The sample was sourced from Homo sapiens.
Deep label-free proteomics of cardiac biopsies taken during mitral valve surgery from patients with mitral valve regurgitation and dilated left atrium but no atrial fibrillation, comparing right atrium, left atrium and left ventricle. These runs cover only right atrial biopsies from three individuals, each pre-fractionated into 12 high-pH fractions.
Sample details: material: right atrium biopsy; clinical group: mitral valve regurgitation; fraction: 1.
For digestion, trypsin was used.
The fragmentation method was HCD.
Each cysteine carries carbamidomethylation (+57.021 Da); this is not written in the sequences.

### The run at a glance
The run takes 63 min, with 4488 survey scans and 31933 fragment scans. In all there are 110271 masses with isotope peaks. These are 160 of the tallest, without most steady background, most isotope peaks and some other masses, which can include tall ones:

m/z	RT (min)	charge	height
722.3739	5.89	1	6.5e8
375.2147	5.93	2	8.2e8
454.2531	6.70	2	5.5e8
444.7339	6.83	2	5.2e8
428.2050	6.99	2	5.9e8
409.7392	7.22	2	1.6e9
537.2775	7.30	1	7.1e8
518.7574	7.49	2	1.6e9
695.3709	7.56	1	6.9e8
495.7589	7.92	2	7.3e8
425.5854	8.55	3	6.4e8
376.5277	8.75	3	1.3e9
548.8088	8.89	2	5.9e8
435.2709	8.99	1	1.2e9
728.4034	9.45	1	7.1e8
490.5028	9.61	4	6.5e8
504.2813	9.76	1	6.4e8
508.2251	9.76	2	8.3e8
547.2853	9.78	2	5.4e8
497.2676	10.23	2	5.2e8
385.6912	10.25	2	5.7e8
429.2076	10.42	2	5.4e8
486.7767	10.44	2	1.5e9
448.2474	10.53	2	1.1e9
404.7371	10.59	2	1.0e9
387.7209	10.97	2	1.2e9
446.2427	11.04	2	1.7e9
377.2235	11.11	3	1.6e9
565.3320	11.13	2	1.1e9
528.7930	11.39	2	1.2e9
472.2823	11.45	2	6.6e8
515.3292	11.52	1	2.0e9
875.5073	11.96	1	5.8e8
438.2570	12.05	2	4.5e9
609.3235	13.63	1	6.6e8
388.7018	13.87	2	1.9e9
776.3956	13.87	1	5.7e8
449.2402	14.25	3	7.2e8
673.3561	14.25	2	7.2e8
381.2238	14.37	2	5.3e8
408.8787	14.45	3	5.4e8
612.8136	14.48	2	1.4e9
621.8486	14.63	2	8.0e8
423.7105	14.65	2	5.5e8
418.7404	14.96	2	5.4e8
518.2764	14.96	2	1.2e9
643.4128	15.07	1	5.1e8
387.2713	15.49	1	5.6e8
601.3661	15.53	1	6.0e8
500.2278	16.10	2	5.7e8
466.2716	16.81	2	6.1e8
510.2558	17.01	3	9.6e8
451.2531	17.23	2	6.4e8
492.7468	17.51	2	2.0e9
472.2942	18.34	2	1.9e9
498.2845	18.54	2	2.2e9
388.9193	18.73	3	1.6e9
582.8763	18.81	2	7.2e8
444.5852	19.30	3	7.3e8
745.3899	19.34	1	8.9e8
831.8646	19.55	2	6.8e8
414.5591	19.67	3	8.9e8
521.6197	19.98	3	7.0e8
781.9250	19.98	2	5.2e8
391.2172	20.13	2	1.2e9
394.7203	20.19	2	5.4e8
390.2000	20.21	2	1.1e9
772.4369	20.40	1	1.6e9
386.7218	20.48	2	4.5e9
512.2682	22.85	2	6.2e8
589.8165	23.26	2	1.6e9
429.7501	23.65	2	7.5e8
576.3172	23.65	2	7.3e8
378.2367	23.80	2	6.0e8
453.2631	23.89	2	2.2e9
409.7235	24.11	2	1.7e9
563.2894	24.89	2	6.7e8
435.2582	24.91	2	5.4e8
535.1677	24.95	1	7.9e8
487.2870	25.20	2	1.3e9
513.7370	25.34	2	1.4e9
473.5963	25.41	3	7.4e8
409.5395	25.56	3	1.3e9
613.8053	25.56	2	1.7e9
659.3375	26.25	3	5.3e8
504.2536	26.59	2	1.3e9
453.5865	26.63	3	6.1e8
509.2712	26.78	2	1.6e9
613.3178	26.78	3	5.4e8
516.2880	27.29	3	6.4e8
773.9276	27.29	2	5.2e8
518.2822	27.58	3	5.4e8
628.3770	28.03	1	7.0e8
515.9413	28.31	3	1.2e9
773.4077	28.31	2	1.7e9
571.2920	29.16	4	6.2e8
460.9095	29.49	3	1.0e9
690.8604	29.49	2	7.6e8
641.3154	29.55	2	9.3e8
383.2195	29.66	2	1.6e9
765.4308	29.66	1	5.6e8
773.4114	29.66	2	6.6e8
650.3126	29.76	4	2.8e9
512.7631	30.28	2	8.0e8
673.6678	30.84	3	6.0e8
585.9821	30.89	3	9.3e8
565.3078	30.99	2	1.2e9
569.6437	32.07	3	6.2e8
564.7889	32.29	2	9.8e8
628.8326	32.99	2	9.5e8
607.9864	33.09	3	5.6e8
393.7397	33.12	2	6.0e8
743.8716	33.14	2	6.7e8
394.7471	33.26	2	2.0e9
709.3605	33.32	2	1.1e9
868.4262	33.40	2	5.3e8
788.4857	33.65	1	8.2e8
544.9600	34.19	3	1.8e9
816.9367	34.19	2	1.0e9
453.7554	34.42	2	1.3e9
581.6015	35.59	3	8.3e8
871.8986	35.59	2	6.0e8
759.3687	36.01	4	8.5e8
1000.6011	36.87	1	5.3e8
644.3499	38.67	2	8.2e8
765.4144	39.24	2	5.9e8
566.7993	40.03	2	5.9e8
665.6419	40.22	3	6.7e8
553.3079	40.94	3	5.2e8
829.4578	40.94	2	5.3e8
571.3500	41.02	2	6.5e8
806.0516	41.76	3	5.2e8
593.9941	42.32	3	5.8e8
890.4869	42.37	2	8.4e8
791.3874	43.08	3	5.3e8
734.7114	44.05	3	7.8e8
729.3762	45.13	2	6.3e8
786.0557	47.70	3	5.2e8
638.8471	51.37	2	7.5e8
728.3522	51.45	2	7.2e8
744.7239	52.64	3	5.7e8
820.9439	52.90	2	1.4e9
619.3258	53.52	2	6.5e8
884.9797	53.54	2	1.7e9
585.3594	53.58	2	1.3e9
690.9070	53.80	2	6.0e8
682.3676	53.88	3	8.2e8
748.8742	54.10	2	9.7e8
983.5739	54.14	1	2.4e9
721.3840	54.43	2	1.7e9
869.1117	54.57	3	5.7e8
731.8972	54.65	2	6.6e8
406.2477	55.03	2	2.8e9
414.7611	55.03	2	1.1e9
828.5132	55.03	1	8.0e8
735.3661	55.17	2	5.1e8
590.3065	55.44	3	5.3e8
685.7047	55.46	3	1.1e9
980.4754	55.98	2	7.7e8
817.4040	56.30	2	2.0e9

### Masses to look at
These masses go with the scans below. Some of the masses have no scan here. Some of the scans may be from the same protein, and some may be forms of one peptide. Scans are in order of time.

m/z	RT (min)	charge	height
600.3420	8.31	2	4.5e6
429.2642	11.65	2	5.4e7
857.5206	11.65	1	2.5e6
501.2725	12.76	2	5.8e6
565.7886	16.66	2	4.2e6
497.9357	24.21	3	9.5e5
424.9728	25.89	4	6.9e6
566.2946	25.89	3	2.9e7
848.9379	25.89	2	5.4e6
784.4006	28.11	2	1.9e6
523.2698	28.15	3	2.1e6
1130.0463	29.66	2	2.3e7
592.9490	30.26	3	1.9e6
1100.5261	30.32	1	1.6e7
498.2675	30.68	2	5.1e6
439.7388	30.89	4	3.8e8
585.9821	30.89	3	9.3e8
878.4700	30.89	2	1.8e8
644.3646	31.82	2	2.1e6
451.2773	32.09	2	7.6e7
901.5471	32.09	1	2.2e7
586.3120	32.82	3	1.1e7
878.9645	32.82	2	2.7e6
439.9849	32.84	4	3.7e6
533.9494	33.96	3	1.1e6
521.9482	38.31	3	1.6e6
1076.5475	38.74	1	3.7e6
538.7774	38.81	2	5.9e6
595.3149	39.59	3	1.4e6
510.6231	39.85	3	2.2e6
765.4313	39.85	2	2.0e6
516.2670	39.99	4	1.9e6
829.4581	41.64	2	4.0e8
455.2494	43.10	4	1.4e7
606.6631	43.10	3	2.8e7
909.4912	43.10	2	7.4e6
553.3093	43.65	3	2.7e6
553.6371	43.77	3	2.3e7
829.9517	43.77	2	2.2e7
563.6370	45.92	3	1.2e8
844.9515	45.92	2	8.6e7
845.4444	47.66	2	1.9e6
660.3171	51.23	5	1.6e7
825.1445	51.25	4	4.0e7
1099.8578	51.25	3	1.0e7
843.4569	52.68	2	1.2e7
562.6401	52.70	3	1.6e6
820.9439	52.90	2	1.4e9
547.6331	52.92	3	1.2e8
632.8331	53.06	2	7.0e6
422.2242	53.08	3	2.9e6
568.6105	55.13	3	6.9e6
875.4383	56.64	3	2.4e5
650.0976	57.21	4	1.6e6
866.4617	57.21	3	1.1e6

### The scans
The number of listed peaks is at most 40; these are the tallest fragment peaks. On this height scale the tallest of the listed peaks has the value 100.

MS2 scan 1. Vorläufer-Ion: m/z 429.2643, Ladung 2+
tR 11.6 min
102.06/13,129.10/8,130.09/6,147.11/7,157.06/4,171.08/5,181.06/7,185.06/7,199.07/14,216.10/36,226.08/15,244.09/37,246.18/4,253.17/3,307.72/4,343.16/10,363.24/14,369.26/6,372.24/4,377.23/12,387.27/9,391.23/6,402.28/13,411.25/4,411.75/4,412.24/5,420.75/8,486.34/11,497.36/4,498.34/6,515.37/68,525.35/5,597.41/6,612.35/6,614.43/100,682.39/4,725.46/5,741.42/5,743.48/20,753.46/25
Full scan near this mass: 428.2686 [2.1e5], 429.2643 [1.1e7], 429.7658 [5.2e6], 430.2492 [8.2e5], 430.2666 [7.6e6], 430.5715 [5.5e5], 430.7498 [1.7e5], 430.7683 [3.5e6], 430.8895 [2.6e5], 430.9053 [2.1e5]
Top hit: NEVLRVK (confidence 0.99)
Ion assignments:
imm E 102.06
y1-H2O 129.10
y1-NH3 130.09
y1 147.11
a2 216.10
b2-H2O 226.08
b2 244.09
y2 246.18
y5 2+ 307.72
b3 343.16
y6-H2O 2+ 363.24
VLR internal 369.26
y6 2+ 372.24
y3 402.28
parent-NH3 2+ 420.75
y4-H2O 497.36
y4-NH3 498.34
y4 515.37
y5-NH3 597.41
b5 612.35
y5 614.43
y6-H2O 725.46
y6 743.48

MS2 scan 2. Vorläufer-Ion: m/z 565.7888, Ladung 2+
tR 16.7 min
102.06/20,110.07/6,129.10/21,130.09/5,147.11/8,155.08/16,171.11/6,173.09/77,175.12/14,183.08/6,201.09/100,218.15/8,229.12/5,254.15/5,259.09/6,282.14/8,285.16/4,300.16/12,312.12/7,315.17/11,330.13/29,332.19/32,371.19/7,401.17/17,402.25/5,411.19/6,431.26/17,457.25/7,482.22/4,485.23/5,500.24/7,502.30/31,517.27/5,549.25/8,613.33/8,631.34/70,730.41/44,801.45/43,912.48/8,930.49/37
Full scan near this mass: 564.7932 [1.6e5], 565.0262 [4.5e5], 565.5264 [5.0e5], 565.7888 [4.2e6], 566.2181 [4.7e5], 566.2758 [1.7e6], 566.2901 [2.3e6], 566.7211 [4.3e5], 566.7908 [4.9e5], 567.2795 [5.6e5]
Top hit: AEEAVEAVNAK (confidence 0.99)
Ion assignments:
imm E 102.06
y1-H2O 129.10
y1-NH3 130.09
y1 147.11
AV internal 171.11
a2 173.09
b2-H2O 183.08
b2 201.09
y2 218.15
VE internal 229.12
EE internal 259.09
EAV-H2O internal 282.14
AVN internal 285.16
EAV internal 300.16
b3-H2O 312.12
y3-NH3 315.17
b3 330.13
y3 332.19
AVEA internal 371.19
b4 401.17
y4 431.26
b5-H2O 482.22
b5 500.24
y5 502.30
y6-H2O 613.33
y6 631.34
y7 730.41
y8 801.45
y9-H2O 912.48
y9 930.49

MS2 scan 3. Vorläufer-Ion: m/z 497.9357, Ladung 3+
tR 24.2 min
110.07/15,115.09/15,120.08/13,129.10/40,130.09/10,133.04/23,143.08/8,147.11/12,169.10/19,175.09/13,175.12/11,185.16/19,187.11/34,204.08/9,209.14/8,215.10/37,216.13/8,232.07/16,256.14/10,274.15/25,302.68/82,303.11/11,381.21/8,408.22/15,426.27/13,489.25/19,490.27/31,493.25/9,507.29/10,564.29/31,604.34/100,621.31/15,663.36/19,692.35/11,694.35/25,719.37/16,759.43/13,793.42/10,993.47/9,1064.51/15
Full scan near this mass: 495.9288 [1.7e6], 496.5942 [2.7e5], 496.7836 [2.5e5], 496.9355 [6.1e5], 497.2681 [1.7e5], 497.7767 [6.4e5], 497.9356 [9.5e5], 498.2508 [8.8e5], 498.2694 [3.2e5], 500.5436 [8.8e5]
Top hit: VLSKANSEVAQW[Trp->Kynurenin]R (confidence 0.40); or something unlisted (confidence 0.60)
Ion assignments:
y1 175.12
a2 185.16
y3 493.25
y4 564.29
y5 663.36
y8 993.47
y9 1064.51

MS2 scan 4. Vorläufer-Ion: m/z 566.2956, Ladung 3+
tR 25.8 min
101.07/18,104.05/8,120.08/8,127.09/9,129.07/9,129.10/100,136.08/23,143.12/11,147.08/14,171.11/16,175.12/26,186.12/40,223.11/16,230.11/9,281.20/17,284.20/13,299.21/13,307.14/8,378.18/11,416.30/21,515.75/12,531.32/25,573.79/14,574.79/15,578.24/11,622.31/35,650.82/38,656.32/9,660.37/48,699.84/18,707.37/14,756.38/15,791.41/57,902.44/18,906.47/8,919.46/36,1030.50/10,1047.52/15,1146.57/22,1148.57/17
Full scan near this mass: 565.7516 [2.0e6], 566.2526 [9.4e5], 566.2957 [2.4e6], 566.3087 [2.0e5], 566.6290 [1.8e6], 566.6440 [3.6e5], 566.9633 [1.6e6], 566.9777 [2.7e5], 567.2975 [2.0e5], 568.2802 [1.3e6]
Top hit: GKLSYTQQMEDLKR (confidence 0.99)
Ion assignments:
imm Q 101.07
imm M 104.05
imm Y 136.08
y1 175.12
b2 186.12
TQ internal 230.11
b3-H2O 281.20
b3 299.21
y3 416.30
y8-NH3 2+ 515.75
y4 531.32
y9 2+ 574.79
y10 2+ 656.32
y5 660.37
y11 2+ 699.84
y12 2+ 756.38
y6 791.41
y7-NH3 902.44
b8 906.47
y7 919.46
y8-NH3 1030.50
y8 1047.52
y9 1148.57

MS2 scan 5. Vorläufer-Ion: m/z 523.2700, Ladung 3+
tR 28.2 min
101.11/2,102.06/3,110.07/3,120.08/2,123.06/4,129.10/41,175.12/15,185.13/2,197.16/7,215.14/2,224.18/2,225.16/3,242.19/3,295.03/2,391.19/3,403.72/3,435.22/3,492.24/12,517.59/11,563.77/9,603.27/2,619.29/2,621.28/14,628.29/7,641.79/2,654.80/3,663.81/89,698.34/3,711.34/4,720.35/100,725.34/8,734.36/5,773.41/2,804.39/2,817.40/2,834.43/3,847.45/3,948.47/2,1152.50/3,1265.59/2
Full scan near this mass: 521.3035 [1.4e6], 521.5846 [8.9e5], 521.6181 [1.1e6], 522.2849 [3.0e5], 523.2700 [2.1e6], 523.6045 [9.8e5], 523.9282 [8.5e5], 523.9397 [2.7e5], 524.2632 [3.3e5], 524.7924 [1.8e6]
Top hit: KLAEQELIETSER, carrying a sodium ion in place of a proton (+21.982 Da) at an undetermined site (confidence 0.90)
Ion assignments:
a1 101.11
imm E 102.06
y1 175.12
LA internal 185.13
b2-H2O 224.18
b2-NH3 225.16
b2 242.19
y3 391.19
y4 492.24
parent-NH3 3+ 517.59
y5-H2O 603.27
y10-H2O 2+ 619.29
y5 621.28
y10 2+ 628.29
y11-H2O 2+ 654.80
y11 2+ 663.81
y12-H2O 2+ 711.34
y12 2+ 720.35
y6 734.36
b7-NH3 817.40
b7 834.43
y7 847.45

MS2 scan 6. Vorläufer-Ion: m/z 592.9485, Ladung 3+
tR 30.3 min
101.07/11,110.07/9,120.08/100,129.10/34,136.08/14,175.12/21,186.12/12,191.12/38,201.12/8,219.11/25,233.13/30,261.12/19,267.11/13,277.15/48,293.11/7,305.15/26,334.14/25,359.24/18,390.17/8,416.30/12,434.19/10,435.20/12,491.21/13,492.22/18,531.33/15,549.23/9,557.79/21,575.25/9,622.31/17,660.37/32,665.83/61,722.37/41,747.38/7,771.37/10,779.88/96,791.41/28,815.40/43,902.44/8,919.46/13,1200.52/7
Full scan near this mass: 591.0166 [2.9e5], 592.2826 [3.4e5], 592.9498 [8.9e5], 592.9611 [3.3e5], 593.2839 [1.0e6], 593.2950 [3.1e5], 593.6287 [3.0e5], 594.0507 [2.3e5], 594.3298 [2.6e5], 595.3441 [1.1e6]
Against scan 4, the neutral mass is about 79.96 Da heavier. Recurring here: that scan's b2, y1, y3, y4, y5, y6 and y7.
Top hit: GKLS[Phospho]YTQQMEDLKR (confidence 0.75); or GKLSY[Phospho]TQQMEDLKR (confidence 0.15)
Ion assignments for the first candidate:
imm Q 101.07
imm Y 136.08
y1 175.12
b2 186.12
y3 416.30
y4 531.33
y5 660.37
y12-H3PO4 2+ 747.38
y6 791.41
y7-NH3 902.44
y7 919.46

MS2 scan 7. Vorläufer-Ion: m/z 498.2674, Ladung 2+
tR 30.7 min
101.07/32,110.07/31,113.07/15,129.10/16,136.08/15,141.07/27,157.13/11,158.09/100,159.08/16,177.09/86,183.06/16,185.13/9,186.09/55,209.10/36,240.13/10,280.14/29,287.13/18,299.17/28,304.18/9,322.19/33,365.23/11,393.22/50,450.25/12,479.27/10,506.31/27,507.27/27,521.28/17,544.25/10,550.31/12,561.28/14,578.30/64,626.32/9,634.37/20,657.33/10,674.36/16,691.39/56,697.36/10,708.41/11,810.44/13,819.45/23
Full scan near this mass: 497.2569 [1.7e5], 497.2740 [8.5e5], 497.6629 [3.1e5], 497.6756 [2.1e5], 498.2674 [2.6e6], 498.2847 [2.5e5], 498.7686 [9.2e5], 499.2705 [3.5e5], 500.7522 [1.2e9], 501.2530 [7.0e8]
Top hit: NALAHALQSA (confidence 0.99)
Ion assignments:
imm Q 101.07
imm H 110.07
AL-CO internal 157.13
a2 158.09
y2-H2O 159.08
y2 177.09
AL internal 185.13
b2 186.09
AH internal 209.10
AHA internal 280.14
y3-H2O 287.13
b3 299.17
LAH internal 322.19
ALAH internal 393.22
HALQ internal 450.25
a5 479.27
b5 507.27
a6 550.31
b6-NH3 561.28
b6 578.30
y6 626.32
b7-NH3 674.36
b7 691.39
y7 697.36
y8 810.44
b8 819.45

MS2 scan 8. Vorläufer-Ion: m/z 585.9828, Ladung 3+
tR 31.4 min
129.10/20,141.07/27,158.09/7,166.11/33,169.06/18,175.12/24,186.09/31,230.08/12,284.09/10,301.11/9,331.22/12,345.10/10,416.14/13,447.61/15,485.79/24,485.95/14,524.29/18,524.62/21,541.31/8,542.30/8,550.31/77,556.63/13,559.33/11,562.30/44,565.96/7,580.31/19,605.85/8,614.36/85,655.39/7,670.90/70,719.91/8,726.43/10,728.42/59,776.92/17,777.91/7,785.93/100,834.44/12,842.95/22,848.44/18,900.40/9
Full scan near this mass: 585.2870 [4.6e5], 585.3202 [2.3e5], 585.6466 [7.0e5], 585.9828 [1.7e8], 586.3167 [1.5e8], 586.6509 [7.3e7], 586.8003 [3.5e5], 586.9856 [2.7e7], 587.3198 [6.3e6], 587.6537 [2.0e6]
Top hit: ANDDLKENIAIVERR (confidence 0.99)
Ion assignments:
a2 158.09
y2 2+ 166.11
b2-NH3 169.06
y1 175.12
b2 186.09
ND internal 230.08
b3-NH3 284.09
b3 301.11
y2 331.22
NDD internal 345.10
b4 416.14
y8 2+ 485.79
y12 3+ 485.95
y13 3+ 524.29
y13 3+ M+1 524.62
y9-H2O 2+ 541.31
y4-NH3 542.30
y9 2+ 550.31
y4 559.33
y14 3+ 562.30
parent-NH3 3+ 580.31
y10-NH3 2+ 605.85
y10 2+ 614.36
y5-NH3 655.39
y11 2+ 670.90
y12-NH3 2+ 719.91
y6-NH3 726.43
y12 2+ 728.42
y13-H2O 2+ 776.92
y13 2+ 785.93
y14-NH3 2+ 834.44
y14 2+ 842.95
b8 900.40

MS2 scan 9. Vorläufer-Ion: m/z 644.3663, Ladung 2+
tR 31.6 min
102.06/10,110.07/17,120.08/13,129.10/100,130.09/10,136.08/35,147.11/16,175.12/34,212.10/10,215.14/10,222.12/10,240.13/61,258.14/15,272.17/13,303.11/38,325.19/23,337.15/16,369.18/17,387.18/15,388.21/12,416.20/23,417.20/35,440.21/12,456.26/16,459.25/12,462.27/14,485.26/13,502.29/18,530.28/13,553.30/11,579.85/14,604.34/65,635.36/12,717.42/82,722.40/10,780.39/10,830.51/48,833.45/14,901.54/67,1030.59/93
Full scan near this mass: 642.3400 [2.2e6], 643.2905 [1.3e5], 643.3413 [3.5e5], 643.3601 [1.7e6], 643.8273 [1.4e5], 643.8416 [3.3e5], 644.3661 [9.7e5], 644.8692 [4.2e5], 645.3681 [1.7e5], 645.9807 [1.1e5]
Top hit: EKEALISQLTR (confidence 0.99)
Ion assignments:
a1 102.06
y1 175.12
LT internal 215.14
b2-H2O 240.13
b2 258.14
b3-H2O 369.18
b3 387.18
b4-H2O 440.21
b5-H2O 553.30
y10 2+ 579.85
y5 604.34
parent-H2O 2+ 635.36
y6 717.42
y7 830.51
y8 901.54
y9 1030.59

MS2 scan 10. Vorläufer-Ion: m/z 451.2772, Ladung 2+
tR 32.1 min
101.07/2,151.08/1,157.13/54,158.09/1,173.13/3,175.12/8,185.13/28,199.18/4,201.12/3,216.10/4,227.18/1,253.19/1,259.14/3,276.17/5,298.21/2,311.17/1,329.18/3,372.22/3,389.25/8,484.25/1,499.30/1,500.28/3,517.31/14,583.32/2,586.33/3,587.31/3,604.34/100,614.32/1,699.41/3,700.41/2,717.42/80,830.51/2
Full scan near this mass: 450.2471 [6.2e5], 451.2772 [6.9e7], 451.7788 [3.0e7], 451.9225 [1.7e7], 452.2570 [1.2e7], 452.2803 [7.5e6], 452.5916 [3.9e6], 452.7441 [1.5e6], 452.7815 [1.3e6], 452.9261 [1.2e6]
Relative to scan 9, the neutral mass is about 386.18 Da lighter. The peaks in common include that scan's y1, y5, y6 and y7.
Top hit: ALISQLTR (confidence 0.99)
Ion assignments:
imm Q 101.07
a2 157.13
y1-NH3 158.09
IS-CO internal 173.13
y1 175.12
b2 185.13
LI-CO internal 199.18
IS internal 201.12
SQ internal 216.10
LI internal 227.18
y2-NH3 259.14
y2 276.17
b3 298.21
ISQ-H2O internal 311.17
ISQ internal 329.18
y3-NH3 372.22
y3 389.25
y4-H2O 499.30
y4-NH3 500.28
y4 517.31
y5-H2O 586.33
y5-NH3 587.31
y5 604.34
y6-H2O 699.41
y6 717.42
y7 830.51

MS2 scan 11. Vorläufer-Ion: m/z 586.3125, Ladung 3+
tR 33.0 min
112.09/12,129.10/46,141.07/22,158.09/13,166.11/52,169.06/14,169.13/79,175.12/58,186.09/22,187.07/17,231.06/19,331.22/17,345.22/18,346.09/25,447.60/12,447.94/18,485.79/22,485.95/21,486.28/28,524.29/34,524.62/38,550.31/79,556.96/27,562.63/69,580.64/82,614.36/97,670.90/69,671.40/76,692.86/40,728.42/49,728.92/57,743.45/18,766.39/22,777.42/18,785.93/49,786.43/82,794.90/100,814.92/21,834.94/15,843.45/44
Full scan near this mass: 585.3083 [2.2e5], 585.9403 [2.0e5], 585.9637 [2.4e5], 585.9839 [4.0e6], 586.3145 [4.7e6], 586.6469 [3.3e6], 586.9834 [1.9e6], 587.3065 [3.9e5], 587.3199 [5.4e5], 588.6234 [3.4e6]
Against scan 8, this peptide measures about 0.99 Da heavier. Shared peaks include scan 8's y8 2+, y9 2+, y10 2+, y11 2+, y12 2+, y12 3+, y13 2+ and y13 3+. Shifted by that mass, divided by the ion's charge: that scan's b2 to 187.07, y14 2+ to 843.45, y14 3+ to 562.63.
Top hit: AN[Deamidated]DDLKENIAIVERR (confidence 0.95)
Ion assignments:
imm R-NH3 112.09
y1-NH3 158.09
y2 2+ 166.11
b2-H2O 169.06
y1 175.12
b2 187.07
N[Deamidated]D internal 231.06
y2 331.22
N[Deamidated]DD internal 346.09
y8 2+ 485.79
y12 3+ 485.95
y12 3+ M+1 486.28
y13 3+ 524.29
y13 3+ M+1 524.62
y9 2+ 550.31
y14 3+ 562.63
parent-NH3 3+ 580.64
y10 2+ 614.36
y11 2+ 670.90
y11 2+ M+1 671.40
y12 2+ 728.42
y12 2+ M+1 728.92
y6 743.45
y13-NH3 2+ 777.42
y13 2+ 785.93
y13 2+ M+1 786.43
y14-NH3 2+ 834.94
y14 2+ 843.45

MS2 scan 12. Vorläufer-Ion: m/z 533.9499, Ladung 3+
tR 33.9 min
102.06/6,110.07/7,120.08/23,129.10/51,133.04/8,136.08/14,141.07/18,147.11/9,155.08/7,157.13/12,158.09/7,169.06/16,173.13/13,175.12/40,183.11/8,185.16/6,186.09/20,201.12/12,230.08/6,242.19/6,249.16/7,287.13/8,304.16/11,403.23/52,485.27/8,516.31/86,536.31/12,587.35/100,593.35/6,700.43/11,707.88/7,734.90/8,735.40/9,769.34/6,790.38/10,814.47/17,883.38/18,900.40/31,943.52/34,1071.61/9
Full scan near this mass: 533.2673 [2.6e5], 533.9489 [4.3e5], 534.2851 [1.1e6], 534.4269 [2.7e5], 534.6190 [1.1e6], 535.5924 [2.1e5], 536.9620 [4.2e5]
Compared with scan 8, this peptide measures about 156.10 Da lighter. The peaks in common include scan 8's b2, b8 and y1. Shifted by that mass, divided by the ion's charge: scan 8's y4 to 403.23 (y3 here), y10 2+ to 536.31 (y9 2+ here), y13 2+ to 707.88 (y12 2+ here).
Top hit: ANDDLKENIAIVER (confidence 0.99)
Ion assignments:
imm E 102.06
a2 158.09
b2-NH3 169.06
y1 175.12
b2 186.09
ND internal 230.08
LK internal 242.19
y2-NH3 287.13
y2 304.16
y3 403.23
LKEN internal 485.27
y4 516.31
y9 2+ 536.31
y5 587.35
y6 700.43
y12 2+ 707.88
b7-NH3 769.34
y7 814.47
b8-NH3 883.38
b8 900.40
y8 943.52
y9 1071.61

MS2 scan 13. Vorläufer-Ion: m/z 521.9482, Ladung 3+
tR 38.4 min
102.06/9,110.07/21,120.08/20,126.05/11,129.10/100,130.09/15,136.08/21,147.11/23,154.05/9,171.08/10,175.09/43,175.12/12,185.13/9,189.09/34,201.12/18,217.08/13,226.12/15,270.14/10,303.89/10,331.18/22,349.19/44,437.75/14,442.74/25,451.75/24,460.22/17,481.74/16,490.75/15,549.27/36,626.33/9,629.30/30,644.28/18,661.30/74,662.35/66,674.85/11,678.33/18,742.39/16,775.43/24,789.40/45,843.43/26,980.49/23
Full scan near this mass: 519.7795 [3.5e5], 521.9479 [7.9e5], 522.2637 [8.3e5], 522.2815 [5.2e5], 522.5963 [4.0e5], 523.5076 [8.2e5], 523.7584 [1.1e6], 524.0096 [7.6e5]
Top hit: QRNFDKILAEW[Oxidation]K (confidence 0.90)
Ion assignments:
imm E 102.06
imm F 120.08
y1-H2O 129.10
y1-NH3 130.09
y1 147.11
LA internal 185.13
y2-H2O 331.18
y2 349.19
b7-H2O 2+ 442.74
b7 2+ 451.75
y3-H2O 460.22
y4 549.27
b5-NH3 644.28
b5 661.30
y5 662.35
y6 775.43
b6 789.40

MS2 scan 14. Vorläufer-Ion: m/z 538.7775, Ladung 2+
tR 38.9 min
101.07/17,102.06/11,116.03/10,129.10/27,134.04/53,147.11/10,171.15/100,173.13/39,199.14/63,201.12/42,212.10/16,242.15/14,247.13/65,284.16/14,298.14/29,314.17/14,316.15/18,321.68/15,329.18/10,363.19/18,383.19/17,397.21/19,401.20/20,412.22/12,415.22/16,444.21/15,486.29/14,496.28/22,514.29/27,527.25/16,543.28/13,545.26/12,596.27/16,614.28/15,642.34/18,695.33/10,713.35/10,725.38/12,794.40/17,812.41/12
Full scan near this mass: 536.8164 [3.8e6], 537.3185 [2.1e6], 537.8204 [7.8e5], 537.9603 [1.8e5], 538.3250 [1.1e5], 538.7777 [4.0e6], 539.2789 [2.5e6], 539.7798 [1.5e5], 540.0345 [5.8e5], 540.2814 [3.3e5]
Top hit: VVDSLQTSLD (confidence 0.99)
Ion assignments:
imm Q 101.07
y1-H2O 116.03
y1 134.04
a2 171.15
SL-CO internal 173.13
b2 199.14
SL internal 201.12
LQ internal 242.15
y2 247.13
b3 314.17
y3-H2O 316.15
SLQ internal 329.18
b4-H2O 383.19
b4 401.20
VDSL internal 415.22
DSLQ internal 444.21
a5 486.29
b5-H2O 496.28
b5 514.29
y5-H2O 545.26
b6 642.34
b7-H2O 725.38
b8-H2O 812.41

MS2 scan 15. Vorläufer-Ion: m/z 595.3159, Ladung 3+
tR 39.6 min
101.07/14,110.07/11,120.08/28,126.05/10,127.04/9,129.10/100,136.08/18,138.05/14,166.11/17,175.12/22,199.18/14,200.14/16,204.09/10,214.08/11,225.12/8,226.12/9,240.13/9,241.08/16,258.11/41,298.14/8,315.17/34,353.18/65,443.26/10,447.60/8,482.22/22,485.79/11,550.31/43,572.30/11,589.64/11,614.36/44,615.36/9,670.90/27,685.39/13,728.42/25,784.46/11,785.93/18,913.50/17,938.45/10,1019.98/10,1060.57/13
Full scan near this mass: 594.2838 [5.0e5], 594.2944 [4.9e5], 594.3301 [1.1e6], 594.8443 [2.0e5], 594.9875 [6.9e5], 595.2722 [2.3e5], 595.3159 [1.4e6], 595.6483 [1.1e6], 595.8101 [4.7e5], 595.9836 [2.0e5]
Against scan 8, the neutral mass is about 28.00 Da heavier. The peaks in common include that scan's y1, y2 2+, y8 2+, y9 2+, y10 2+, y11 2+, y12 2+ and y13 2+. Shifted by that mass: that scan's b2 to 214.08.
Top hit: [Formyl]-ANDDLKENIAIVERR (confidence 0.75); or something unlisted (confidence 0.25)
Ion assignments:
y2 2+ 166.11
y1 175.12
b2 214.08
y8 2+ 485.79
y9 2+ 550.31
parent-NH3 3+ 589.64
y10 2+ 614.36
y11 2+ 670.90
y12 2+ 728.42
y13 2+ 785.93

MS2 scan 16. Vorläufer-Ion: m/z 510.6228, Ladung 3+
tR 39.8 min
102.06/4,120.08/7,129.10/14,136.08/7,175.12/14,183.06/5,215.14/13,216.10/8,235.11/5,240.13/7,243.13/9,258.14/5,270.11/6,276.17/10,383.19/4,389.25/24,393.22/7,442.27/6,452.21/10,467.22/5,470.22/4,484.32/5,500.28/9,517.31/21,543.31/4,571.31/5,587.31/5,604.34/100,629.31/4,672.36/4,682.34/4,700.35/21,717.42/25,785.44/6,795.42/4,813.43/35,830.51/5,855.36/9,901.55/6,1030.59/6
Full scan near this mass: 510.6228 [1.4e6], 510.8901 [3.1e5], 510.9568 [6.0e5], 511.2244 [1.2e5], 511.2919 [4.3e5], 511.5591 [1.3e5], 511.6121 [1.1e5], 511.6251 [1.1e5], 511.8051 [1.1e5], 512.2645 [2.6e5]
Against scan 9, the neutral mass is about 242.13 Da heavier. Recurring here: that scan's y1, y5, y6, y7, y8 and y9. Moved by the same mass: that scan's b3 to 629.31 (b5 here).
Top hit: LEEKEALISQLTR (confidence 0.99)
Ion assignments:
imm E 102.06
y1 175.12
a2 215.14
SQ internal 216.10
EK-H2O internal 240.13
b2 243.13
EK internal 258.14
y2 276.17
y3 389.25
KEAL internal 442.27
y4 517.31
b10 2+ 571.31
y5-NH3 587.31
y5 604.34
b5 629.31
a6 672.36
b6-H2O 682.34
b6 700.35
y6 717.42
a7 785.44
b7-H2O 795.42
b7 813.43
y7 830.51
y8 901.55
y9 1030.59

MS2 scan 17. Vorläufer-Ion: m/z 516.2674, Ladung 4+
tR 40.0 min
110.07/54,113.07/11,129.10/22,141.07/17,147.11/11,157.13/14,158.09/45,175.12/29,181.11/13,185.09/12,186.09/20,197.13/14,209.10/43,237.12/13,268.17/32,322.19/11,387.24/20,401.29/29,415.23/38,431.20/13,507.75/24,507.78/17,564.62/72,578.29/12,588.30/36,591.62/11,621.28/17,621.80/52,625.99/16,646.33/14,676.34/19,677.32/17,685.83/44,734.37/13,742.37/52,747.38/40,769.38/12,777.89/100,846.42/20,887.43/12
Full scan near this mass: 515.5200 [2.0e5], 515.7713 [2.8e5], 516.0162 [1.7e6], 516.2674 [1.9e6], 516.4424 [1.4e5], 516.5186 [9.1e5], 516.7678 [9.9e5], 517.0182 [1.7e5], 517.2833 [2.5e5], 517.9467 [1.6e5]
Top hit: NALAHALQSARHDCDLLR isolated at M+1 (confidence 0.99)
Ion assignments:
imm H 110.07
a2 158.09
y1 175.12
AH-CO internal 181.11
b2 186.09
AH internal 209.10
LAH internal 322.19
y3 401.29
y14 3+ 564.62
y9 2+ 578.29
y15 3+ 588.30
y10 2+ 621.80
y16 3+ 625.99
y5 676.34
y11-NH3 2+ 677.32
y11 2+ 685.83
y12 2+ 742.37
y13-NH3 2+ 769.38
y13 2+ 777.89
y14 2+ 846.42

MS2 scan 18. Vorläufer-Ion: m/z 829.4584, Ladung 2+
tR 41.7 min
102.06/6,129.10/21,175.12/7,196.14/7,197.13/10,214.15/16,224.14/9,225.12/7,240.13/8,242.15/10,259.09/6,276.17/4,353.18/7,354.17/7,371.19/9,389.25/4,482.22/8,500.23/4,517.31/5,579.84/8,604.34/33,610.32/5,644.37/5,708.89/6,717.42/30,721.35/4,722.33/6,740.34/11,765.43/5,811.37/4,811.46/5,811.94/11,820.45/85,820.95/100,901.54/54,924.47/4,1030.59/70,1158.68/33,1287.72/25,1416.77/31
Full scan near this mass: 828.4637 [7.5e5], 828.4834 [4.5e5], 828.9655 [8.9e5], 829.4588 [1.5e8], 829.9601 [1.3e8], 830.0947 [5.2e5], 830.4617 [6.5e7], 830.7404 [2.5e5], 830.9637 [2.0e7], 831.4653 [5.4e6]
Relative to scan 16, this peptide measures about 128.06 Da heavier. Recurring here: that scan's y1, y2, y3, y4, y5, y6, y8 and y9. Moved by the same mass: that scan's b2 to 371.19 (b3 here).
Top hit: QLEEKEALISQLTR (confidence 0.99)
Ion assignments:
imm E 102.06
y1 175.12
a2 214.15
b2-H2O 224.14
b2-NH3 225.12
b2 242.15
EE internal 259.09
y2 276.17
b3-H2O 353.18
b3-NH3 354.17
b3 371.19
y3 389.25
b4-H2O 482.22
b4 500.23
y4 517.31
y10 2+ 579.84
y5 604.34
b5-H2O 610.32
y11 2+ 644.37
y12 2+ 708.89
y6 717.42
b6-NH3 740.34
y13 2+ 765.43
parent-H2O 2+ 820.45
parent-NH3 2+ 820.95
y8 901.54
b8-NH3 924.47
y9 1030.59
y10 1158.68
y11 1287.72
y12 1416.77

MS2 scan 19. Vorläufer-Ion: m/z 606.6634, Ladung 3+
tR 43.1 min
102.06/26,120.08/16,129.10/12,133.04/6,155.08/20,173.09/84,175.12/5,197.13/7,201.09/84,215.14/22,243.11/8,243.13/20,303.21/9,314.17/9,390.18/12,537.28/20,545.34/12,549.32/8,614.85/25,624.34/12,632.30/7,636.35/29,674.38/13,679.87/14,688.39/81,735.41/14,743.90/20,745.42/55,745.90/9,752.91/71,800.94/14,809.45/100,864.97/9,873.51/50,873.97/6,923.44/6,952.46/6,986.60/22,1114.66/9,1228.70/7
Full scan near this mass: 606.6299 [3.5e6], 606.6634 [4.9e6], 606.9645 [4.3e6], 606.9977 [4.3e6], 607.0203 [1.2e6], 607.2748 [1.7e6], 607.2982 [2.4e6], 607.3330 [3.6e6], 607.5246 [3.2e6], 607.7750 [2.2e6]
Top hit: AQ[Deamidated]LEFNQIKAEIERK (confidence 0.99)
Ion assignments:
imm E 102.06
imm F 120.08
y1-H2O 129.10
a2 173.09
b2 201.09
Q[Deamidated]L-CO internal 215.14
NQ internal 243.11
Q[Deamidated]L internal 243.13
y2 303.21
b3 314.17
FNQ internal 390.18
y4 545.34
y9-NH3 2+ 549.32
y10 2+ 614.85
y5 674.38
y11-NH3 2+ 679.87
y11 2+ 688.39
y12-H2O 2+ 743.90
y6 745.42
y12 2+ 752.91
y13-NH3 2+ 800.94
y13 2+ 809.45
y14-H2O 2+ 864.97
y7 873.51
y14 2+ 873.97
y8 986.60
y9 1114.66
y10 1228.70

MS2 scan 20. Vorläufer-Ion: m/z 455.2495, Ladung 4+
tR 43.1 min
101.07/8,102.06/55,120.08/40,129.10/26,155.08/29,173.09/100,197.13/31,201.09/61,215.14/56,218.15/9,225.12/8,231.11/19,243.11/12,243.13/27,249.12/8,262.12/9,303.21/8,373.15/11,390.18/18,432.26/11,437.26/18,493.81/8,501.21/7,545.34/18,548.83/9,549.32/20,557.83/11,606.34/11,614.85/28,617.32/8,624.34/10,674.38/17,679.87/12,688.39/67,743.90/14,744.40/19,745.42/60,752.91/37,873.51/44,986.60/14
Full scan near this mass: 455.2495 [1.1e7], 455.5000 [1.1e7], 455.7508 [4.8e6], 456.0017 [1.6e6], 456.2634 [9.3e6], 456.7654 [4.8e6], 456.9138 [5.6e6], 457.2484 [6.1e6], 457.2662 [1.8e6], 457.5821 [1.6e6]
Same neutral mass as scan 19, at another charge and at about the same time. Recurring here: scan 19's y4, y5, y6, y7, y8, y10 2+, y11 2+ and y12 2+.
Top hit: AQ[Deamidated]LEFNQIKAEIERK (confidence 0.98)
Ion assignments:
imm Q 101.07
imm E 102.06
imm F 120.08
y1-H2O 129.10
a2 173.09
b2 201.09
Q[Deamidated]L-CO internal 215.14
NQ internal 243.11
Q[Deamidated]L internal 243.13
FN internal 262.12
y2 303.21
FNQ internal 390.18
y3 432.26
y7 2+ 437.26
y8 2+ 493.81
y4 545.34
y9-H2O 2+ 548.83
y9-NH3 2+ 549.32
y9 2+ 557.83
y10-NH3 2+ 606.34
y10 2+ 614.85
y5 674.38
y11-NH3 2+ 679.87
y11 2+ 688.39
y12-H2O 2+ 743.90
y12-NH3 2+ 744.40
y6 745.42
y12 2+ 752.91
y7 873.51
y8 986.60

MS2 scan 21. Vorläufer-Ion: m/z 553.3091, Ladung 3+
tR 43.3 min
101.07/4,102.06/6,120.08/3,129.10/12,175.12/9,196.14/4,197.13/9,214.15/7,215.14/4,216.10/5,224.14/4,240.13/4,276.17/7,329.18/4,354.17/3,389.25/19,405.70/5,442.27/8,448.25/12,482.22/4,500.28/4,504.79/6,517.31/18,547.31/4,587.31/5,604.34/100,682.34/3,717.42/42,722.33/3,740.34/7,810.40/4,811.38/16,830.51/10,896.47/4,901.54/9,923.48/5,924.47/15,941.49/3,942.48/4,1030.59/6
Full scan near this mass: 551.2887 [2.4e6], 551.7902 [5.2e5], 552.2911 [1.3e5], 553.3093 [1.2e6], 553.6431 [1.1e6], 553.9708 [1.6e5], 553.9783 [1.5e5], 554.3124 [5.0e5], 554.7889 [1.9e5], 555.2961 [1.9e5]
Same neutral mass as scan 18, at another charge, but 2 min later. Shared peaks include scan 18's y1, y2, y3, y4, y5, y6, y8 and y9.
Top hit: QLEEKEALISQLTR (confidence 0.99)
Ion assignments:
a1 101.07
imm E 102.06
y1 175.12
LT-H2O internal 197.13
a2 214.15
LT internal 215.14
SQ internal 216.10
b2-H2O 224.14
y2 276.17
KEA internal 329.18
b3-NH3 354.17
y3 389.25
b7-H2O 2+ 405.70
KEAL internal 442.27
b4-H2O 482.22
y4-NH3 500.28
y4 517.31
parent-H2O 3+ 547.31
y5-NH3 587.31
y5 604.34
y6 717.42
b6-NH3 740.34
b7-H2O 810.40
b7-NH3 811.38
y7 830.51
y8 901.54
b8-H2O 923.48
b8-NH3 924.47
b8 941.49
y9 1030.59

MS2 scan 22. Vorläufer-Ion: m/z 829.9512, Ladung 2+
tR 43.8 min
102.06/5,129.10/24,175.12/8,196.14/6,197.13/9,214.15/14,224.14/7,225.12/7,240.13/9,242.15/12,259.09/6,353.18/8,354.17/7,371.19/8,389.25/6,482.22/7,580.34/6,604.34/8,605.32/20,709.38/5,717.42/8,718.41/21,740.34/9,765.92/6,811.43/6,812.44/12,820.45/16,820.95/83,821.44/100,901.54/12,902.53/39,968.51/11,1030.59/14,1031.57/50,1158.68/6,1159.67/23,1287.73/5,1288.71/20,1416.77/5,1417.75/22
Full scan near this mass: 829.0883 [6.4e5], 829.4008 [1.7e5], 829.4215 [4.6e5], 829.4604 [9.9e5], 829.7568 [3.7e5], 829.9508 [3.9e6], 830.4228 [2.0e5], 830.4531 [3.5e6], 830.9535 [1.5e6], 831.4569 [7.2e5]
Relative to scan 21, this peptide measures about 0.98 Da heavier. The peaks in common include scan 21's y1 and y3. Moved by the same mass: scan 21's y5 to 605.32, y6 to 718.41, y8 to 902.53, y9 to 1031.57.
Top hit: QLEEKEALISQ[Deamidated]LTR (confidence 0.95)
Ion assignments:
imm E 102.06
y1 175.12
a2 214.15
b2-H2O 224.14
b2-NH3 225.12
b2 242.15
EE internal 259.09
b3-H2O 353.18
b3-NH3 354.17
b3 371.19
y3 389.25
b4-H2O 482.22
y10 2+ 580.34
y5 605.32
y12 2+ 709.38
y6 718.41
b6-NH3 740.34
y13 2+ 765.92
parent-H2O 2+ 820.95
parent-NH3 2+ 821.44
y8 902.53
y9 1031.57
y10 1159.67
y11 1288.71
y12 1417.75

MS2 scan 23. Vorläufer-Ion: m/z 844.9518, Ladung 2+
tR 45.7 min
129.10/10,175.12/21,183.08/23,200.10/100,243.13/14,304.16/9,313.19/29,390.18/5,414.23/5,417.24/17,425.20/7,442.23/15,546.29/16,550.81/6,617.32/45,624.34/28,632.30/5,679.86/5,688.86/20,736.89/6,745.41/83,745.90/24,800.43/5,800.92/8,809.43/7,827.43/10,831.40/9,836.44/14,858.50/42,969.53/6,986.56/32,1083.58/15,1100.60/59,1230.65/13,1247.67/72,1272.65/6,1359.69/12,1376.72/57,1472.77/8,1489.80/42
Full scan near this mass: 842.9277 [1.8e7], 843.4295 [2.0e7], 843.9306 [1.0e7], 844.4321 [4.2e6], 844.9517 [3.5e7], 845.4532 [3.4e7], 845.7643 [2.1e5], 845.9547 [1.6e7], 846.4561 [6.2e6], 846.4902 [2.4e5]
Top hit: AQLEFNQIKAEIER (confidence 0.99)
Ion assignments:
y1 175.12
b2-NH3 183.08
b2 200.10
LE internal 243.13
y2 304.16
b3 313.19
FNQ internal 390.18
a4 414.23
y3 417.24
b4-NH3 425.20
b4 442.23
y4 546.29
y9 2+ 550.81
y5 617.32
y10 2+ 624.34
y11-H2O 2+ 679.86
y11 2+ 688.86
y12-NH3 2+ 736.89
y6 745.41
y13-H2O 2+ 800.43
y13-NH3 2+ 800.92
y13 2+ 809.43
b7 831.40
parent-NH3 2+ 836.44
y7 858.50
y8-NH3 969.53
y8 986.56
y9-NH3 1083.58
y9 1100.60
y10-NH3 1230.65
y10 1247.67
b11 1272.65
y11-NH3 1359.69
y11 1376.72
y12-NH3 1472.77
y12 1489.80

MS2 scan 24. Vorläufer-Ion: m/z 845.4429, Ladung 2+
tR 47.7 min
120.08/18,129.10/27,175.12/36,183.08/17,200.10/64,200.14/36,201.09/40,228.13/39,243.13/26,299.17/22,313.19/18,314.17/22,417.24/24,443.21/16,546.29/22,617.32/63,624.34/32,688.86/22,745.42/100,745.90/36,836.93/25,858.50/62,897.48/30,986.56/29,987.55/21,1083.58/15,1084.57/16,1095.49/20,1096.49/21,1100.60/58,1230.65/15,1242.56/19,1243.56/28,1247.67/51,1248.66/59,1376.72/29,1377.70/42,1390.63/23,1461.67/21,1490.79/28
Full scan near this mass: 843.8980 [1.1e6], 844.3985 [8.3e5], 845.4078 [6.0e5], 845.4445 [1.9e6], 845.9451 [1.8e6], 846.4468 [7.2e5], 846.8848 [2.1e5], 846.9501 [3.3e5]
Top hit: none found

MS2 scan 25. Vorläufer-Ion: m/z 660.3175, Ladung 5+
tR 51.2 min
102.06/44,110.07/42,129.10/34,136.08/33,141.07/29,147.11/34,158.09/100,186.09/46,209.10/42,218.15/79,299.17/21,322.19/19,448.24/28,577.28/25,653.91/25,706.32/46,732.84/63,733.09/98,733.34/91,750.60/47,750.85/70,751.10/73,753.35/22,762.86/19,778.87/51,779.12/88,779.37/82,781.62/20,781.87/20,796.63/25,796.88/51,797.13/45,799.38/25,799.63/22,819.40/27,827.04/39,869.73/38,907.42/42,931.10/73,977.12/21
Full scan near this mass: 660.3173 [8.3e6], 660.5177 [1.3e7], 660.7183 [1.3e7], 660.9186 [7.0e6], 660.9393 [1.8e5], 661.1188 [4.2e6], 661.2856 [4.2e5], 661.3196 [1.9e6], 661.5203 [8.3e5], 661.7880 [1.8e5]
Top hit: NALAHALQSARHDCDLLREQYEEETEAK (confidence 0.90)
Ion assignments:
imm E 102.06
imm H 110.07
y1-H2O 129.10
imm Y 136.08
y1 147.11
a2 158.09
b2 186.09
y2 218.15
b3 299.17
LAH internal 322.19
y4 448.24
y5 577.28
y6 706.32
y12 2+ 762.86
y13 2+ 819.40
y20 3+ 827.04
y21 3+ 869.73
y22 3+ 907.42
y23 3+ 931.10

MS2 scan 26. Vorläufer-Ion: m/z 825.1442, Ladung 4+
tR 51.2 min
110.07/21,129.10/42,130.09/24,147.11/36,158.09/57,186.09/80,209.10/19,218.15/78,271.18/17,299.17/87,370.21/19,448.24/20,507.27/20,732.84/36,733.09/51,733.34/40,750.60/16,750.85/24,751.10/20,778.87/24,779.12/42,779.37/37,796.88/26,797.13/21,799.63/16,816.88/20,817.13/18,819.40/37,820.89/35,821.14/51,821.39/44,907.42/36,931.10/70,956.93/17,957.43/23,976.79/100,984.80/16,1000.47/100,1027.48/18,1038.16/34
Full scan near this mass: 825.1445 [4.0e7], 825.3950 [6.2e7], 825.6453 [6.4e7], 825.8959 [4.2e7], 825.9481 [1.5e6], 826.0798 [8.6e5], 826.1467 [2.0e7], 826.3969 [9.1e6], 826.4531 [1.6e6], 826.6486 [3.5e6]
Same neutral mass as scan 25, in a different charge state and at about the same time. Recurring here: that scan's b2, b3, y1, y2, y4, y13 2+, y22 3+ and y23 3+.
Top hit: NALAHALQSARHDCDLLREQYEEETEAK (confidence 0.90)
Ion assignments:
imm H 110.07
y1-H2O 129.10
y1-NH3 130.09
y1 147.11
a2 158.09
b2 186.09
AH internal 209.10
y2 218.15
a3 271.18
b3 299.17
b4 370.21
y4 448.24
b5 507.27
y25 4+ 750.60
y25 4+ M+1 750.85
y25 4+ M+2 751.10
y26 4+ 778.87
y26 4+ M+1 779.12
y26 4+ M+2 779.37
y13 2+ 819.40
parent-NH3 4+ 820.89
parent-NH3 4+ M+1 821.14
parent-NH3 4+ M+2 821.39
y22 3+ 907.42
y23 3+ 931.10
y15 2+ 956.93
y15 2+ M+1 957.43
y24 3+ 976.79
y25 3+ 1000.47
b26 3+ 1027.48
y26 3+ 1038.16

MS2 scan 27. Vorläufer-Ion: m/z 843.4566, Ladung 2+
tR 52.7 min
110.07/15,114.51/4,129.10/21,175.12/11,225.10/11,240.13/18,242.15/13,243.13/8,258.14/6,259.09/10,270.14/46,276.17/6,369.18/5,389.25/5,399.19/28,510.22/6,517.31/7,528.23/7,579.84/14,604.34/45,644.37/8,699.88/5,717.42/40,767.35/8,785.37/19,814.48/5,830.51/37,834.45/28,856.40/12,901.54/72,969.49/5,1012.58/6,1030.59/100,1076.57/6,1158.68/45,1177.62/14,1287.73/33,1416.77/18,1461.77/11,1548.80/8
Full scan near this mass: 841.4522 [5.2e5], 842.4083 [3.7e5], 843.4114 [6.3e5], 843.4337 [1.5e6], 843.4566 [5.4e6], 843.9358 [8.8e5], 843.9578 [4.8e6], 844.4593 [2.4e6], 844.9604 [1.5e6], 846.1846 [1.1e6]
Relative to scan 21, the neutral mass is about 27.99 Da heavier. Recurring here: that scan's y2, y3, y4, y5, y6, y7, y8 and y9. Shifted by that mass: scan 21's b8 to 969.49.
Top hit: [Formyl]-QLEEKEALISQLTR (confidence 0.85); or something unlisted (confidence 0.15)
Ion assignments:
y1 175.12
EK-H2O internal 240.13
a2 242.15
LE internal 243.13
EK internal 258.14
EE internal 259.09
b2 270.14
y2 276.17
y3 389.25
b3 399.19
b4-H2O 510.22
y4 517.31
b4 528.23
y10 2+ 579.84
y5 604.34
y11 2+ 644.37
y12-H2O 2+ 699.88
y6 717.42
b6-H2O 767.35
b6 785.37
y7 830.51
parent-H2O 2+ 834.45
b7 856.40
y8 901.54
b8 969.49
y9-H2O 1012.58
y9 1030.59
y10 1158.68
y11 1287.73
y12 1416.77

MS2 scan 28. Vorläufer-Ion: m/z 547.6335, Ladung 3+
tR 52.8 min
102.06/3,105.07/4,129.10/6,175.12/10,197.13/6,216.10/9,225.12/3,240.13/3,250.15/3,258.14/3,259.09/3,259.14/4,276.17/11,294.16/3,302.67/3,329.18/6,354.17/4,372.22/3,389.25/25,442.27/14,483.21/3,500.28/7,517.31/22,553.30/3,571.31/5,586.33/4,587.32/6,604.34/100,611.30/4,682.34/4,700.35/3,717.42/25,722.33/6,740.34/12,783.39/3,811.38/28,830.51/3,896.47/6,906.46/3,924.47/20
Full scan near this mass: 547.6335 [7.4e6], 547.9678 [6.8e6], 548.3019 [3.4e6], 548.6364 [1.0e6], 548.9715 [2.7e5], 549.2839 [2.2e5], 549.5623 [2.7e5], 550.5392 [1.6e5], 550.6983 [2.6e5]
Compared with scan 18, this peptide measures about 17.02 Da lighter. The peaks in common include that scan's y1, y2, y3, y4, y5 and y6. Moved by the same mass: scan 18's b2 to 225.12, b3 to 354.17, b4 to 483.21.
Top hit: [Gln->pyro-Glu]-QLEEKEALISQLTR (confidence 0.99)
Ion assignments:
imm E 102.06
y1 175.12
a2 197.13
SQ internal 216.10
b2 225.12
EK-H2O internal 240.13
y4-H2O 2+ 250.15
EK internal 258.14
EE internal 259.09
y2-NH3 259.14
y2 276.17
y5-NH3 2+ 294.16
y5 2+ 302.67
KEA internal 329.18
b3 354.17
y3-NH3 372.22
y3 389.25
KEAL internal 442.27
b4 483.21
y4-NH3 500.28
y4 517.31
y5-H2O 586.33
y5-NH3 587.32
y5 604.34
b5 611.30
y6 717.42
b6-H2O 722.33
b6 740.34
a7 783.39
b7 811.38
y7 830.51
a8 896.47
b8-H2O 906.46
b8 924.47

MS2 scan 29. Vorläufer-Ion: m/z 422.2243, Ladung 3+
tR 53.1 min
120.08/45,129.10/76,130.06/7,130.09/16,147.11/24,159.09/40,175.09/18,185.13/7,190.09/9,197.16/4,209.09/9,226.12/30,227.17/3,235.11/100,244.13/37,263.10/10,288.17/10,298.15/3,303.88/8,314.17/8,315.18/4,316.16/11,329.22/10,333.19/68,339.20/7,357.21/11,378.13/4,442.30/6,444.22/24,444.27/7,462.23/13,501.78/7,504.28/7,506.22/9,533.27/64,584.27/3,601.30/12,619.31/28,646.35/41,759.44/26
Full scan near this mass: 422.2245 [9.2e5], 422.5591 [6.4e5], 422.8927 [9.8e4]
Top hit: N[Deamidated]FDKILAEWK (confidence 0.99)
Ion assignments:
imm F 120.08
y1-H2O 129.10
y1-NH3 130.09
y1 147.11
imm W 159.09
LA internal 185.13
IL internal 227.17
a2 235.11
DK internal 244.13
b2 263.10
LAE internal 314.17
y2-H2O 315.18
y2-NH3 316.16
y2 333.19
DKI internal 357.21
b3 378.13
y3-H2O 444.22
y7 2+ 444.27
y3 462.23
y8 2+ 501.78
FDKI internal 504.28
b4 506.22
y4 533.27
b5-H2O 601.30
b5 619.31
y5 646.35
y6 759.44

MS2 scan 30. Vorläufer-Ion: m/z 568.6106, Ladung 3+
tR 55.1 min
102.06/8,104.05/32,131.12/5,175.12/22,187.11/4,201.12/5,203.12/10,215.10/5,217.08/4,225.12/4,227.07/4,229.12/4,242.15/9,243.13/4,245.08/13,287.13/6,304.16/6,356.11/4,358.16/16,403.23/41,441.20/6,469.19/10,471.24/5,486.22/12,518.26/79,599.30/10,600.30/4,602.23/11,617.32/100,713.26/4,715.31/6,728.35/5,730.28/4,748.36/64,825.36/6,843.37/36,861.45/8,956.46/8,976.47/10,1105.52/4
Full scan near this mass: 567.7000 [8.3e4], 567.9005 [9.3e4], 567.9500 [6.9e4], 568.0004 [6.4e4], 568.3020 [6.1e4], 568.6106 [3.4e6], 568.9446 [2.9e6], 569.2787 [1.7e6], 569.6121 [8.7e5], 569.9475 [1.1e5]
Top hit: LQ[Deamidated]NEIEDLMVDVER (confidence 0.50); or LQN[Deamidated]EIEDLMVDVER (confidence 0.45)
Ion assignments for the first candidate:
imm E 102.06
imm M 104.05
y1 175.12
VD-CO internal 187.11
DL-CO internal 201.12
VD internal 215.10
ED-CO internal 217.08
b2-H2O 225.12
ED-H2O internal 227.07
DL internal 229.12
b2 243.13
ED internal 245.08
y2-NH3 287.13
y2 304.16
IED internal 358.16
y3 403.23
b4-NH3 469.19
IEDL internal 471.24
b4 486.22
y4 518.26
b5 599.30
y5-NH3 600.30
y5 617.32
b6 728.35
y6 748.36
b7-H2O 825.36
b7 843.37
y7 861.45
b8 956.46
y8 976.47
y9 1105.52

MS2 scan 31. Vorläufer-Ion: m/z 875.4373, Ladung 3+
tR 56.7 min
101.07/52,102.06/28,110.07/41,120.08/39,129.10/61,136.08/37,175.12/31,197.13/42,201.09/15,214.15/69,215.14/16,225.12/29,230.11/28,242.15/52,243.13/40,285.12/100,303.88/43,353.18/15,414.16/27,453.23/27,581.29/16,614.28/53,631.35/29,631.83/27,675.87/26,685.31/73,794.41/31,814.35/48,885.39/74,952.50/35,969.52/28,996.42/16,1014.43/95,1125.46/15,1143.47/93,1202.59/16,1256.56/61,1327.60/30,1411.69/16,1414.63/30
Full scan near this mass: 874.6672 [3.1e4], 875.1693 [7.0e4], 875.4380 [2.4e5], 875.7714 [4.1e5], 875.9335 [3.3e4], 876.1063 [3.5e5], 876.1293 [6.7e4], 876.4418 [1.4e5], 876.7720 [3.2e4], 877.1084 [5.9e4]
Top hit: QLEVEKLELQSALEEAEASLEHE (confidence 0.99)
Ion assignments:
a1 101.07
imm E 102.06
imm H 110.07
EA internal 201.09
a2 214.15
LE-CO internal 215.14
b2-NH3 225.12
b2 242.15
LE internal 243.13
y2 285.12
b3-H2O 353.18
y3 414.16
b4-NH3 453.23
b5-H2O 581.29
y5 614.28
b12-H2O 2+ 675.87
y6 685.31
y7 814.35
y8 885.39
b8-NH3 952.50
b8 969.52
y9-H2O 996.42
y9 1014.43
y10-H2O 1125.46
y10 1143.47
y11 1256.56
y12 1327.60
y13 1414.63

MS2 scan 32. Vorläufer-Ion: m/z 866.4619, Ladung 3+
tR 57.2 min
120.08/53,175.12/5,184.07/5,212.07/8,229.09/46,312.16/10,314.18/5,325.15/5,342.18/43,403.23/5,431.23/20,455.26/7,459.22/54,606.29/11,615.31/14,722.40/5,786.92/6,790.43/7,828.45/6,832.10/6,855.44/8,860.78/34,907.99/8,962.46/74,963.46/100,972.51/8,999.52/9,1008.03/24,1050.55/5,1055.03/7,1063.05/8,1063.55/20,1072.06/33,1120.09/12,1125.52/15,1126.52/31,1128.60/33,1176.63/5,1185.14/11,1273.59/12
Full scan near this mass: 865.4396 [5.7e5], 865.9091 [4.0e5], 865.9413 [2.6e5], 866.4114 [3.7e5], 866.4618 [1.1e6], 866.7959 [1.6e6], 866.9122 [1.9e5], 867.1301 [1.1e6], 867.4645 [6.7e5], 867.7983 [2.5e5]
Top hit: NNLLQAELEELRAVVEQTERSR (confidence 0.90)
Ion assignments:
y1 175.12
b2-NH3 212.07
b2 229.09
a3 314.18
b3-NH3 325.15
b3 342.18
b4 455.26
y12 2+ 722.40
y13 2+ 786.92
y20 3+ 790.43
y21 3+ 828.45
parent-NH3 3+ 860.78
y15 2+ 907.99
y16 2+ 972.51
y17-NH3 2+ 999.52
y17 2+ 1008.03
y18-H2O 2+ 1063.05
y18-NH3 2+ 1063.55
y18 2+ 1072.06
y19-NH3 2+ 1120.09
y19 2+ 1128.60
y20-NH3 2+ 1176.63
y20 2+ 1185.14

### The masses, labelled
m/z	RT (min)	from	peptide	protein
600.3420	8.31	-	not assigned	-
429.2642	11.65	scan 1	NEVLRVK	MYH6
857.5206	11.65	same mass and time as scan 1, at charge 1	NEVLRVK	MYH6
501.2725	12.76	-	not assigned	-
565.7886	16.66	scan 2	AEEAVEAVNAK	MYH6 (or a close relative)
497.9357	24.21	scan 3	VLSKANSEVAQW[Trp->Kynurenin]R (only a guess)	MYH6 (or a close relative), if the peptide is right
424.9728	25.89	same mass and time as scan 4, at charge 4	GKLSYTQQMEDLKR	MYH6
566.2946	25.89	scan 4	GKLSYTQQMEDLKR	MYH6
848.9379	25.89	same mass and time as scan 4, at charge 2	GKLSYTQQMEDLKR	MYH6
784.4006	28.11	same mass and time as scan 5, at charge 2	KLAEQELIETSER and a sodium ion in place of a proton (+21.982 Da), position not fixed by the fragments	MYH6 (or a close relative)
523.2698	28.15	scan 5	KLAEQELIETSER with a sodium ion in place of a proton (+21.982 Da) (unlocalised)	MYH6 (or a close relative)
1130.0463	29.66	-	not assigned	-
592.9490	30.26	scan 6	GKLS[Phospho]YTQQMEDLKR (site uncertain)	MYH6
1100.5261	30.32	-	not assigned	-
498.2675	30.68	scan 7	NALAHALQSA	MYH6 (or a close relative)
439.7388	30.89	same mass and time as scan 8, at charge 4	ANDDLKENIAIVERR	MYH6 (or a close relative)
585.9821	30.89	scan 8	ANDDLKENIAIVERR	MYH6 (or a close relative)
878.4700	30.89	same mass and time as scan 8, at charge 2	ANDDLKENIAIVERR	MYH6 (or a close relative)
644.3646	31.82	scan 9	EKEALISQLTR	MYH6 (or a close relative)
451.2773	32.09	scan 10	ALISQLTR	MYH6 (or a close relative)
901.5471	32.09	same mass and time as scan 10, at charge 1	ALISQLTR	MYH6 (or a close relative)
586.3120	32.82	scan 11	AN[Deamidated]DDLKENIAIVERR	MYH6 (or a close relative)
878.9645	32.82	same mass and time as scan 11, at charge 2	AN[Deamidated]DDLKENIAIVERR	MYH6 (or a close relative)
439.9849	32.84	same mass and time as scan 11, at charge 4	AN[Deamidated]DDLKENIAIVERR	MYH6 (or a close relative)
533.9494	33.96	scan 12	ANDDLKENIAIVER	MYH6 (or a close relative)
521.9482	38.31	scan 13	QRNFDKILAEW[Oxidation]K	MYH6 (or a close relative)
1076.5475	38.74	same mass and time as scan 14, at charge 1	VVDSLQTSLD	MYH6 (or a close relative)
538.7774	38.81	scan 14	VVDSLQTSLD	MYH6 (or a close relative)
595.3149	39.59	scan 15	[Formyl]-ANDDLKENIAIVERR (uncertain)	MYH6 (or a close relative), if the peptide is right
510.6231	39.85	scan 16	LEEKEALISQLTR	MYH6
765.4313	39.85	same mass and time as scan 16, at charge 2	LEEKEALISQLTR	MYH6
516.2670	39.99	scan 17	NALAHALQSARHDCDLLR isolated at M+1	MYH6 (or a close relative)
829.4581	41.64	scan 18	QLEEKEALISQLTR	MYH6
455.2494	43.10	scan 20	AQ[Deamidated]LEFNQIKAEIERK	MYH6 (or a close relative)
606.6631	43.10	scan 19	AQ[Deamidated]LEFNQIKAEIERK	MYH6 (or a close relative)
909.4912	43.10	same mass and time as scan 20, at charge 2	AQ[Deamidated]LEFNQIKAEIERK	MYH6 (or a close relative)
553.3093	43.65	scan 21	QLEEKEALISQLTR	MYH6
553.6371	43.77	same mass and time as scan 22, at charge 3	QLEEKEALISQ[Deamidated]LTR	MYH6
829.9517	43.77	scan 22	QLEEKEALISQ[Deamidated]LTR	MYH6
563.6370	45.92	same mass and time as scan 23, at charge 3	AQLEFNQIKAEIER	MYH6 (or a close relative)
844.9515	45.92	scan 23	AQLEFNQIKAEIER	MYH6 (or a close relative)
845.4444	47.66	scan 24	not assigned	-
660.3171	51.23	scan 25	NALAHALQSARHDCDLLREQYEEETEAK	MYH6 (or a close relative)
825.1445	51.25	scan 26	NALAHALQSARHDCDLLREQYEEETEAK	MYH6 (or a close relative)
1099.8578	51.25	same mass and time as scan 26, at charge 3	NALAHALQSARHDCDLLREQYEEETEAK	MYH6 (or a close relative)
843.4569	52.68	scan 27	[Formyl]-QLEEKEALISQLTR	MYH6
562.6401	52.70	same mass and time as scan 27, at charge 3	[Formyl]-QLEEKEALISQLTR	MYH6
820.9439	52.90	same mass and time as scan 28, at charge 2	[Gln->pyro-Glu]-QLEEKEALISQLTR	MYH6
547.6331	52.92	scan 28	[Gln->pyro-Glu]-QLEEKEALISQLTR	MYH6
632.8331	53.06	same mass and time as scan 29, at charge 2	N[Deamidated]FDKILAEWK	MYH6 (or a close relative)
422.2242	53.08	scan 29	N[Deamidated]FDKILAEWK	MYH6 (or a close relative)
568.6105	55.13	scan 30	LQ[Deamidated]NEIEDLMVDVER (site uncertain)	MYH6 (or a close relative)
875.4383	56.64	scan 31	QLEVEKLELQSALEEAEASLEHE	MYH6
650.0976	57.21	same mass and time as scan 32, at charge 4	NNLLQAELEELRAVVEQTERSR	MYH6 (or a close relative)
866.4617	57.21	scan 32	NNLLQAELEELRAVVEQTERSR	MYH6 (or a close relative)

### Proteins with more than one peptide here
- Scans 1, 2, 4, 5, 6, 7, 8, 9, 10, 11, 12, 13, 14, 16, 17, 18, 19, 20, 21, 22, 23, 25, 26, 27, 28, 29, 30, 31 and 32: 21 peptides of Myosin-6 (MYH6, P13533). These scans cover residues 1292-1319, 1329-1356, 1402-1412, 1423-1436, 1448-1459, 1534-1556, 1563-1577, 1595-1604, 1611-1617 and 1665-1714 of its 1939 residues. 16 of the peptides could also come from a close relative. Scans 3 and 15 may belong here too.